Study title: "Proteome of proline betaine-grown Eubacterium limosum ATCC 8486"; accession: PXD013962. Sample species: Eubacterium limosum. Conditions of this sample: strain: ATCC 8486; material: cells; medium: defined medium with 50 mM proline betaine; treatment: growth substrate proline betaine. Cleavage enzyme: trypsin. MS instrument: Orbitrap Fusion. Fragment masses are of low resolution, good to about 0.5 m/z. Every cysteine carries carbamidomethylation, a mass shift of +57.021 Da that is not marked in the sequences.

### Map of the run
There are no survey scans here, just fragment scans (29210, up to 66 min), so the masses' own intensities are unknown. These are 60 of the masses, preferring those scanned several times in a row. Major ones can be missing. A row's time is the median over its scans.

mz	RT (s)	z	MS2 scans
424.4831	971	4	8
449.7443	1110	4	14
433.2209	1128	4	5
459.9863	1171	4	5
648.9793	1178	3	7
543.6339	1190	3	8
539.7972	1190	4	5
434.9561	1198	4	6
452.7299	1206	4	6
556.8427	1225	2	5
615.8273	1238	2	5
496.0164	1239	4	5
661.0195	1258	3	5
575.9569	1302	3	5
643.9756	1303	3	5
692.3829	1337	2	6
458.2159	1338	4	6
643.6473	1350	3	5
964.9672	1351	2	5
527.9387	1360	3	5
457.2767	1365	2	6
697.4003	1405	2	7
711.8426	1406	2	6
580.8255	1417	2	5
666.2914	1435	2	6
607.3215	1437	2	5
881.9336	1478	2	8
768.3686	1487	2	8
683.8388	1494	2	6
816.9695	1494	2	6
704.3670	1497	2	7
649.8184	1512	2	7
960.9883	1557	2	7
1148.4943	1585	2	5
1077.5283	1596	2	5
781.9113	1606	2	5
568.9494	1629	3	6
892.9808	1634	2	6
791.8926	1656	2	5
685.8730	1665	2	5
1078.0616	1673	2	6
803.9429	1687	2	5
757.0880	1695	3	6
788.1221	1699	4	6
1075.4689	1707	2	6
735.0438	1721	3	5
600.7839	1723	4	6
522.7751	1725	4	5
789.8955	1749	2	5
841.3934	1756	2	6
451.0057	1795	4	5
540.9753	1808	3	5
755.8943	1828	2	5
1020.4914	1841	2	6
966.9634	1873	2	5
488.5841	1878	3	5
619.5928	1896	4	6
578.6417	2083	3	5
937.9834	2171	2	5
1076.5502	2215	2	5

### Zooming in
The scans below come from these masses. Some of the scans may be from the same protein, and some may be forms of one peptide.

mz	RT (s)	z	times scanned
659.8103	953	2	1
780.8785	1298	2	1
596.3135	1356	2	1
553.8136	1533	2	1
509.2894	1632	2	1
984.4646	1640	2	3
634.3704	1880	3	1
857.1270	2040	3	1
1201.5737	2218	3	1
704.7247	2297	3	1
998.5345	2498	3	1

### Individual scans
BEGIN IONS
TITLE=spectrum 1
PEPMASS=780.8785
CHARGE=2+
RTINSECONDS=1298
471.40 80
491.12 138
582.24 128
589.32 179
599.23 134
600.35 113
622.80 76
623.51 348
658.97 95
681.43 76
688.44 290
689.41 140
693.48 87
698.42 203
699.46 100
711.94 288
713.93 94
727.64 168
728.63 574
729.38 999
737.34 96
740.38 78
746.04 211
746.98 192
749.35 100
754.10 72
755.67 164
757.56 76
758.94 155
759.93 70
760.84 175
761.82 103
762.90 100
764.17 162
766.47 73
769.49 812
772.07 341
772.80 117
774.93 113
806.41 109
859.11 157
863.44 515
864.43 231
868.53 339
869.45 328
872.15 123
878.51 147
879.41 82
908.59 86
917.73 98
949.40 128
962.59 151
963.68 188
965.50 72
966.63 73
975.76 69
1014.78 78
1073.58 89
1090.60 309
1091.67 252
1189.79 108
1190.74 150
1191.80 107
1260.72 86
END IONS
Suggested sequence: NGEAVQVGDTVTAGDK
Conf.: strong, 90%
Runners-up: nothing close
Source protein: YDG domain-containing protein (B2M23_07790, A0AAC9QTK2)
Peak assignments:
m/z 471.40: b5
m/z 582.24: b6-NH3
m/z 599.23: b6
m/z 681.43: b7-NH3
m/z 698.42: b7
m/z 699.46: b7 isotope
m/z 737.34: b8-H2O
m/z 772.07: precursor-H2O 2+
m/z 806.41: y8
m/z 863.44: y9
m/z 864.43: y9 isotope
m/z 962.59: y10
m/z 1073.58: y11-NH3
m/z 1090.60: y11
m/z 1091.67: y11 isotope
m/z 1189.79: y12
m/z 1260.72: y13

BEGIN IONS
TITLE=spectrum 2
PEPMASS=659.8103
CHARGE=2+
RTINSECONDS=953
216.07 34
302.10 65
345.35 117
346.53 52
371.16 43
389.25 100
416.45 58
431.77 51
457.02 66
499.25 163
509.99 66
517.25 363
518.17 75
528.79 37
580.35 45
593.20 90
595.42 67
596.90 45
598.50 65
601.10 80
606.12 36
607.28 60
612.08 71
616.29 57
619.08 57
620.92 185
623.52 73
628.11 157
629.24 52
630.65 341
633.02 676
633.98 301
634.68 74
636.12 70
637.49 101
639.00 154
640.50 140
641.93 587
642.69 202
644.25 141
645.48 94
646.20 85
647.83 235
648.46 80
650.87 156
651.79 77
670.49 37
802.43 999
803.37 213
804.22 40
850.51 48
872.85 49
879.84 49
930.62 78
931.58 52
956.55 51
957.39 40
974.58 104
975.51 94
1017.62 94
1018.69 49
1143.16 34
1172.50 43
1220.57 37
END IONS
Suggested sequence: DGESQPTSTAPTK
Conf.: very strong, 99%
Runners-up: nothing close
Source protein: YDG domain-containing protein (B2M23_07790, A0AAC9QTK2)
Peak assignments:
m/z 302.10: b3
m/z 345.35: y3
m/z 371.16: b4-H2O
m/z 389.25: b4
m/z 416.45: y4
m/z 499.25: b5-H2O
m/z 517.25: b5
m/z 518.17: b5 isotope
m/z 650.87: precursor-H2O 2+
m/z 802.43: y8 or b8
m/z 930.62: y9
m/z 931.58: y9 isotope
m/z 956.55: b10-H2O
m/z 974.58: b10
m/z 1017.62: y10
m/z 1018.69: y10 isotope
m/z 1172.50: b12

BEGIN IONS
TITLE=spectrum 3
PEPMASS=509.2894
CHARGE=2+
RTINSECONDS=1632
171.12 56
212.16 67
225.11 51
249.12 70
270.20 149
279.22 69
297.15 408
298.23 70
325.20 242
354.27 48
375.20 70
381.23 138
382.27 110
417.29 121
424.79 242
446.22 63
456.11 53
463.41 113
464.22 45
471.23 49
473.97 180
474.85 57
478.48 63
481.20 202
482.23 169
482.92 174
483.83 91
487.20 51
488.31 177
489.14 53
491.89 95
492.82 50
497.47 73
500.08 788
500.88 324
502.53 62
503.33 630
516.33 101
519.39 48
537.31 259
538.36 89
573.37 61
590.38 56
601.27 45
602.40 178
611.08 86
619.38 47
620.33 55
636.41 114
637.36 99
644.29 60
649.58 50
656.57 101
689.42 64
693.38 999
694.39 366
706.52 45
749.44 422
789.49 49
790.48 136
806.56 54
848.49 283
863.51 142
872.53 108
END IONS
Suggested sequence: GPGIGVGVFSK
Conf.: very strong, 99%
Runners-up: nothing close
Source protein: YDG domain-containing protein (B2M23_07790, A0AAC9QTK2)
Peak assignments:
m/z 212.16: b3
m/z 297.15: a4
m/z 325.20: b4
m/z 354.27: a5
m/z 381.23: y3
m/z 382.27: b5
m/z 481.20: b6
m/z 500.08: precursor-H2O 2+
m/z 519.39: y5-H2O
m/z 537.31: y5
m/z 636.41: y6
m/z 693.38: y7
m/z 694.39: y7 isotope
m/z 789.49: y8-NH3
m/z 806.56: y8
m/z 863.51: y9

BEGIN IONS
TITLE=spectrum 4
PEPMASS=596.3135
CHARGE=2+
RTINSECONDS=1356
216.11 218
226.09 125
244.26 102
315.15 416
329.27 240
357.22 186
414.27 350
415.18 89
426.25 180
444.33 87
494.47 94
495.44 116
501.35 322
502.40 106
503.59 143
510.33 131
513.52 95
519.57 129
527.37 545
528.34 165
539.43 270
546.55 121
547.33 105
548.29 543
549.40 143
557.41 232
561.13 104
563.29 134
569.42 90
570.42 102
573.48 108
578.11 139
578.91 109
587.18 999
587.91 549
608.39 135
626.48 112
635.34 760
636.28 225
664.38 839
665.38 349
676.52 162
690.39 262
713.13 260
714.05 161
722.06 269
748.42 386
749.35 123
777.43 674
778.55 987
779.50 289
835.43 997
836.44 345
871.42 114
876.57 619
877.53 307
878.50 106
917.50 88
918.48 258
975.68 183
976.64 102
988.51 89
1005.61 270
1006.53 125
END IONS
Suggested sequence: VSGLSLSGTDAGK
Conf.: very strong, 99%
Runners-up: nothing close
Source protein: YDG domain-containing protein (B2M23_07790, A0AAC9QTK2)
Peak assignments:
m/z 216.11: a3
m/z 226.09: b3-H2O
m/z 244.26: b3
m/z 329.27: a4
m/z 357.22: b4
m/z 426.25: b5-H2O
m/z 444.33: b5
m/z 539.43: b6-H2O
m/z 548.29: y6
m/z 549.40: y6 isotope
m/z 557.41: b6
m/z 587.18: precursor-H2O 2+
m/z 635.34: y7
m/z 636.28: y7 isotope
m/z 748.42: y8
m/z 749.35: y8 isotope
m/z 835.43: y9
m/z 836.44: y9 isotope
m/z 917.50: b10
m/z 988.51: b11
m/z 1005.61: y11
m/z 1006.53: y11 isotope

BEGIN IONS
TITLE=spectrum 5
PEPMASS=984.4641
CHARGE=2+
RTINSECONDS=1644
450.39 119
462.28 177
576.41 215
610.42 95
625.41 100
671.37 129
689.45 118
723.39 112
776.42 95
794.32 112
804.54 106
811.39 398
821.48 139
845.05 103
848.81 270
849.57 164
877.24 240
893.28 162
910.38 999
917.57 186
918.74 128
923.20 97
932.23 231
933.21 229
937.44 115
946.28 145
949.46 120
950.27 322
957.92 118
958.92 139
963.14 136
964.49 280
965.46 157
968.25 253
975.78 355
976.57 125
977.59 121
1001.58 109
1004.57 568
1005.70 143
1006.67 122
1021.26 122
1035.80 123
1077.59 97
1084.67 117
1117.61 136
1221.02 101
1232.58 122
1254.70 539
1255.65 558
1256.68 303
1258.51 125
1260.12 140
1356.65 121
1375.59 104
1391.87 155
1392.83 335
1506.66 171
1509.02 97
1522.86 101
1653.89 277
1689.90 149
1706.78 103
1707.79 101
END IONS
Suggested sequence: NTVFDCNISGGNINTVSR
Conf.: very strong, 99%
Runners-up: nothing close
Source protein: YDG domain-containing protein (B2M23_07790, A0AAC9QTK2)
Peak assignments:
m/z 462.28: b4 or y4
m/z 576.41: y5
m/z 671.37: y6-H2O
m/z 689.45: y6
m/z 877.24: y16 2+
m/z 917.57: y9
m/z 918.74: y9 isotope
m/z 964.49: b8
m/z 965.46: b8 isotope
m/z 975.78: precursor-H2O 2+
m/z 1004.57: y10
m/z 1005.70: y10 isotope
m/z 1117.61: y11
m/z 1375.59: b13-NH3
m/z 1391.87: y13
m/z 1392.83: b13
m/z 1506.66: b14 or y14
m/z 1653.89: y15
m/z 1689.90: b16-NH3
m/z 1706.78: b16
m/z 1707.79: b16 isotope

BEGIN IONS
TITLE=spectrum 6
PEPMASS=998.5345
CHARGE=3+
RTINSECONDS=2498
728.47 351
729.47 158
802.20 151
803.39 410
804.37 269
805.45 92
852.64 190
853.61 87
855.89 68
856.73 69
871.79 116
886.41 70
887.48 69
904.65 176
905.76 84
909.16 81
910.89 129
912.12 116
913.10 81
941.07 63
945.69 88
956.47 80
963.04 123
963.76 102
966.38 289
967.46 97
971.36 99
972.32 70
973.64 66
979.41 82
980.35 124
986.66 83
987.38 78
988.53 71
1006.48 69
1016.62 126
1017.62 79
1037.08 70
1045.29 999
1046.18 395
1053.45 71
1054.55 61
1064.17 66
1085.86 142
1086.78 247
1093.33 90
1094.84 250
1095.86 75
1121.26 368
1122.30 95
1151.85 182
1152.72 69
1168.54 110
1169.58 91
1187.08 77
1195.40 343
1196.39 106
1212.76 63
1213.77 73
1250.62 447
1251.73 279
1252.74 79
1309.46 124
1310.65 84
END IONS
Suggested sequence: YVLDLSNVTGNITPASIILTGISMEDKK picked at isotope +1
Conf.: strong, 90%
Runners-up: nothing close
Source protein: YDG domain-containing protein (B2M23_07790, A0AAC9QTK2)
Peak assignments:
m/z 802.20: y15 2+
m/z 852.64: y16 2+
m/z 886.41: b8-H2O
m/z 904.65: b8
m/z 905.76: b8 isotope
m/z 909.16: y17 2+
m/z 966.38: y18 2+
m/z 1045.29: y20 2+
m/z 1094.84: y21 2+
m/z 1121.26: y10
m/z 1122.30: y10 isotope
m/z 1151.85: y22 2+
m/z 1195.40: y23 2+
m/z 1309.46: y25 2+

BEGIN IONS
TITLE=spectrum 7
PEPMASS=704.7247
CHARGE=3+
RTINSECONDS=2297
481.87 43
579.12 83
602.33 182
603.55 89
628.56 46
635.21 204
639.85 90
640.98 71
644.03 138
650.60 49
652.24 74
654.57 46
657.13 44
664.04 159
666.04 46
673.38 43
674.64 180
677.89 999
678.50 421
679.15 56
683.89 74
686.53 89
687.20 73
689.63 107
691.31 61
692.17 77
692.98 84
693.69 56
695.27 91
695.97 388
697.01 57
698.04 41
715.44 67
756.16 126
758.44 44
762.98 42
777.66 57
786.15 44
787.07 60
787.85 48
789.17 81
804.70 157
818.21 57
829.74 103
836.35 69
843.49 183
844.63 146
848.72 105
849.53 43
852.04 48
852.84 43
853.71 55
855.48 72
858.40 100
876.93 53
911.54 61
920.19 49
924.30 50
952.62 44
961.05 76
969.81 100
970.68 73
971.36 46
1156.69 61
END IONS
Suggested sequence: QTVIVNTVTAELGALNDVVR
Conf.: strong, 90%
Runners-up: nothing close
Source protein: YDG domain-containing protein (B2M23_07790, A0AAC9QTK2)
Peak assignments:
m/z 579.12: y11 2+ or b11 2+
m/z 602.33: y5
m/z 635.21: b12 2+
m/z 664.04: b13 2+
m/z 678.50: y13 2+
m/z 715.44: y6
m/z 756.16: b15 2+
m/z 843.49: y8
m/z 855.48: b8
m/z 969.81: b19 2+

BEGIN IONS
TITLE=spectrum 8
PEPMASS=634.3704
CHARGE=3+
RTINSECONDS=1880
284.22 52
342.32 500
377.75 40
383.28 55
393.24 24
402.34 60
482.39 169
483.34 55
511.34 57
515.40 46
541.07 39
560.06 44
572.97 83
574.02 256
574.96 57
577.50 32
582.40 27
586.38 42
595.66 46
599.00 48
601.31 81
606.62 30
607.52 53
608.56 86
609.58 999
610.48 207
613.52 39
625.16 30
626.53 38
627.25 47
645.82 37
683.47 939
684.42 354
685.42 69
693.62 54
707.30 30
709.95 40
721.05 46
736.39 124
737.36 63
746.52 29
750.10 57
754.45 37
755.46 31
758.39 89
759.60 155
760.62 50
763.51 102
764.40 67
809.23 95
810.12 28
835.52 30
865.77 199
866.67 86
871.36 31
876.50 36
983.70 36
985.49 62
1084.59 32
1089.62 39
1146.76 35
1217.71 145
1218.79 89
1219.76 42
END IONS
Suggested sequence: VALVVKPFEYAPALPSAK picked at isotope +1
Conf.: very strong, 99%
Runners-up: nothing close
Source protein: YDG domain-containing protein (B2M23_07790, A0AAC9QTK2)
Peak assignments:
m/z 284.22: b3
m/z 342.32: y7 2+
m/z 377.75: y8 2+
m/z 383.28: b4
m/z 402.34: y4
m/z 482.39: b5
m/z 515.40: y5
m/z 574.02: b10 2+
m/z 586.38: y6
m/z 601.31: y17 3+
m/z 609.58: b11 2+
m/z 645.82: y12 2+
m/z 683.47: y7
m/z 684.42: y7 isotope
m/z 693.62: b13 2+
m/z 709.95: y13 2+
m/z 736.39: y8-H2O
m/z 737.36: y8-H2O isotope
m/z 750.10: b14 2+
m/z 754.45: y8
m/z 759.60: y14 2+
m/z 809.23: y15 2+
m/z 865.77: y16 2+
m/z 983.70: b9
m/z 1146.76: b10
m/z 1217.71: b11
m/z 1218.79: b11 isotope

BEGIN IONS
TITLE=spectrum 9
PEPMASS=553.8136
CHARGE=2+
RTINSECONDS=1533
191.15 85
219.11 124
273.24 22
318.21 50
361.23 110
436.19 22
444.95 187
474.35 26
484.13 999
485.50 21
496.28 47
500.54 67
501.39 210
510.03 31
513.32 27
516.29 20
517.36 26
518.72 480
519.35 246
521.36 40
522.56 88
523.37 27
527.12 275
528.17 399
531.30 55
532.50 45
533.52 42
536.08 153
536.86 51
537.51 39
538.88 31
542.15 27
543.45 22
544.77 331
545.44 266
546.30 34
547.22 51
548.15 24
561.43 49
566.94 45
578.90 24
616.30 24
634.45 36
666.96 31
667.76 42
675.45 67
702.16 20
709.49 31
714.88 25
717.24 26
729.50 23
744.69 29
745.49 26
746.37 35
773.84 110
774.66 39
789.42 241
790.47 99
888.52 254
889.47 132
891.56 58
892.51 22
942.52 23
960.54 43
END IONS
Suggested sequence: AFVNNSITLK
Conf.: very strong, 99%
Runners-up: nothing close
Source protein: YDG domain-containing protein (B2M23_07790, A0AAC9QTK2)
Peak assignments:
m/z 191.15: a2
m/z 219.11: b2
m/z 318.21: b3
m/z 361.23: y3
m/z 444.95: y8 2+
m/z 474.35: y4
m/z 518.72: y9 2+
m/z 528.17: b5-H2O
m/z 543.45: y5-H2O
m/z 544.77: precursor-H2O 2+
m/z 546.30: b5
m/z 561.43: y5
m/z 616.30: b6-NH3
m/z 675.45: y6
m/z 746.37: b7
m/z 789.42: y7
m/z 790.47: y7 isotope
m/z 888.52: y8
m/z 889.47: y8 isotope
m/z 942.52: b9-H2O
m/z 960.54: b9

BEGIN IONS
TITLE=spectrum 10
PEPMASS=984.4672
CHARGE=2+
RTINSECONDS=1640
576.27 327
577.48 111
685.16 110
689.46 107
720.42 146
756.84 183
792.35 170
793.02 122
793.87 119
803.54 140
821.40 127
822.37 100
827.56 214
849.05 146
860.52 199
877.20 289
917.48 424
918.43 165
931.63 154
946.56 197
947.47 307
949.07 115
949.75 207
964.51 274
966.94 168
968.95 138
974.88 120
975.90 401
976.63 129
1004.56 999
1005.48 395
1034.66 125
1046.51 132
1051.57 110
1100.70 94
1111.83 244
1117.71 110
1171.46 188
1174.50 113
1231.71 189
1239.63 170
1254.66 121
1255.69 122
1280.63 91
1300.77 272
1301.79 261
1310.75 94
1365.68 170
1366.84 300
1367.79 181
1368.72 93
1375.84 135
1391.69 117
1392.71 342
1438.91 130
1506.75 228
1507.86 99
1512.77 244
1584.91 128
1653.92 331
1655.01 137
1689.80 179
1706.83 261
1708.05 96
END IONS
Same precursor as scan 5 and at about the same time. Shared peaks include that scan's y5, y6, y9, y10, y11, y13, y15 and y16 2+.
Suggested sequence: NTVFDCNISGGNINTVSR
Conf.: very strong, 99%
Runners-up: nothing close
Source protein: YDG domain-containing protein (B2M23_07790, A0AAC9QTK2)
Peak assignments:
m/z 576.27: y5
m/z 689.46: y6
m/z 720.42: b6-NH3
m/z 803.54: y7
m/z 827.56: y15 2+
m/z 860.52: y8
m/z 877.20: y16 2+
m/z 917.48: y9
m/z 918.43: y9 isotope
m/z 946.56: b8-H2O
m/z 947.47: b8-NH3
m/z 964.51: b8
m/z 975.90: precursor-H2O 2+
m/z 1004.56: y10
m/z 1005.48: y10 isotope
m/z 1051.57: b9
m/z 1117.71: y11
m/z 1231.71: y12
m/z 1391.69: y13
m/z 1392.71: b13
m/z 1506.75: y14 or b14
m/z 1653.92: y15
m/z 1655.01: y15 isotope
m/z 1689.80: b16-NH3
m/z 1706.83: b16

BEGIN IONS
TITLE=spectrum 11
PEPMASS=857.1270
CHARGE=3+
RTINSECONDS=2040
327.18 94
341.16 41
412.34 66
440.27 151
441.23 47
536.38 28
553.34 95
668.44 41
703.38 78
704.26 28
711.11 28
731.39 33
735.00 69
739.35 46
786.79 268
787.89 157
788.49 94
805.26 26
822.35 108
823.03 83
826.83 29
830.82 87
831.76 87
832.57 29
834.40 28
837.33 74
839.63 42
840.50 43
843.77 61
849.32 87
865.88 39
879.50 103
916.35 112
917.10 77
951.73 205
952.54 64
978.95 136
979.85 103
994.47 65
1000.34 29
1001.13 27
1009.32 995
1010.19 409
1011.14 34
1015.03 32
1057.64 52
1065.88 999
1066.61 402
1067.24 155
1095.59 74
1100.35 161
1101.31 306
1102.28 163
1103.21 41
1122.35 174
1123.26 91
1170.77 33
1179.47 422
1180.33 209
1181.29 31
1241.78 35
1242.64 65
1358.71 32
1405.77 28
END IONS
Suggested sequence: VINIIDAQQIAQAAAAGGTIEDMKK
Conf.: strong, 90%
Runners-up: nothing close
Source protein: YDG domain-containing protein (B2M23_07790, A0AAC9QTK2)
Peak assignments:
m/z 327.18: b3
m/z 440.27: b4
m/z 441.23: b4 isotope
m/z 536.38: b5-NH3
m/z 553.34: b5
m/z 668.44: b6
m/z 731.39: y15 2+
m/z 739.35: b7
m/z 916.35: y18 2+
m/z 951.73: y19 2+ or b20-H2O 2+
m/z 1009.32: y20 2+
m/z 1065.88: y21 2+
m/z 1122.35: y22 2+
m/z 1179.47: y23 2+

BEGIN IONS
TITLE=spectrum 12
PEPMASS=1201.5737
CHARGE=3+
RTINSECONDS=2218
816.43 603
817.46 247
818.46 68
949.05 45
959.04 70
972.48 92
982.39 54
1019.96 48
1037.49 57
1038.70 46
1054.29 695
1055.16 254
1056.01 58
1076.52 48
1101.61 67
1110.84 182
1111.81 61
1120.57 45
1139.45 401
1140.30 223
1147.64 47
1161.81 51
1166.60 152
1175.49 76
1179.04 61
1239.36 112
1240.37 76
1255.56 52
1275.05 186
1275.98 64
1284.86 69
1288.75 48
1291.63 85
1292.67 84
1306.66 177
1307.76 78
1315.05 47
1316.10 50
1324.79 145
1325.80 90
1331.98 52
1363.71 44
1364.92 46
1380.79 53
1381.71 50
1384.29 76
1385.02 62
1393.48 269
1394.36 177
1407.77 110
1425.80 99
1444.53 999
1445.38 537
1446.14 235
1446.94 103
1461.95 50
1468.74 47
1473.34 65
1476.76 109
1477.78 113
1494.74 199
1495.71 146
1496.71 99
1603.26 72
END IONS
Suggested sequence: SVSEEGYSTIASLGLPETIACTYQAGVPVNSEDR picked at isotope +2
Conf.: weak, 55%
Runners-up: nothing close
Source protein: YDG domain-containing protein (B2M23_07790, A0AAC9QTK2), if the peptide is right
Peak assignments:
m/z 816.43: y7
m/z 817.46: y7 isotope
m/z 972.48: y9
m/z 1054.29: y19 2+
m/z 1110.84: y20 2+
m/z 1139.45: y21 2+
m/z 1239.36: y23 2+
m/z 1275.05: y24 2+
m/z 1324.79: b13
m/z 1325.80: b13 isotope
m/z 1363.71: b14-H2O
m/z 1393.48: b27 2+
m/z 1476.76: b15-H2O
m/z 1494.74: b15
m/z 1495.71: b15 isotope

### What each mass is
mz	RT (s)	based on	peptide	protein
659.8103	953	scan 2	DGESQPTSTAPTK	YDG domain-containing protein (A0AAC9QTK2)
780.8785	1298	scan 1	NGEAVQVGDTVTAGDK	YDG domain-containing protein (A0AAC9QTK2)
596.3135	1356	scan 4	VSGLSLSGTDAGK	YDG domain-containing protein (A0AAC9QTK2)
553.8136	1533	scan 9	AFVNNSITLK	YDG domain-containing protein (A0AAC9QTK2)
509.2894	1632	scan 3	GPGIGVGVFSK	YDG domain-containing protein (A0AAC9QTK2)
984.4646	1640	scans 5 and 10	NTVFDCNISGGNINTVSR	YDG domain-containing protein (A0AAC9QTK2)
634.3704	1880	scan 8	VALVVKPFEYAPALPSAK picked at isotope +1	YDG domain-containing protein (A0AAC9QTK2)
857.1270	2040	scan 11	VINIIDAQQIAQAAAAGGTIEDMKK	YDG domain-containing protein (A0AAC9QTK2)
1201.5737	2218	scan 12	SVSEEGYSTIASLGLPETIACTYQAGVPVNSEDR picked at isotope +2 (uncertain)	YDG domain-containing protein (A0AAC9QTK2), if the peptide is right
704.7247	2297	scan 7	QTVIVNTVTAELGALNDVVR	YDG domain-containing protein (A0AAC9QTK2)
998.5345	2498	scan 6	YVLDLSNVTGNITPASIILTGISMEDKK picked at isotope +1	YDG domain-containing protein (A0AAC9QTK2)

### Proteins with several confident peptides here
- Scans 1, 2, 3, 4, 5, 6, 7, 8, 9, 10 and 11: 10 peptides of YDG domain-containing protein (B2M23_07790, A0AAC9QTK2). These scans cover residues 385-413, 680-697, 897-906, 952-971, 1118-1158, 1187-1199, 1259-1274 and 1341-1365 of its 1395 residues. Scan 12 may belong here too.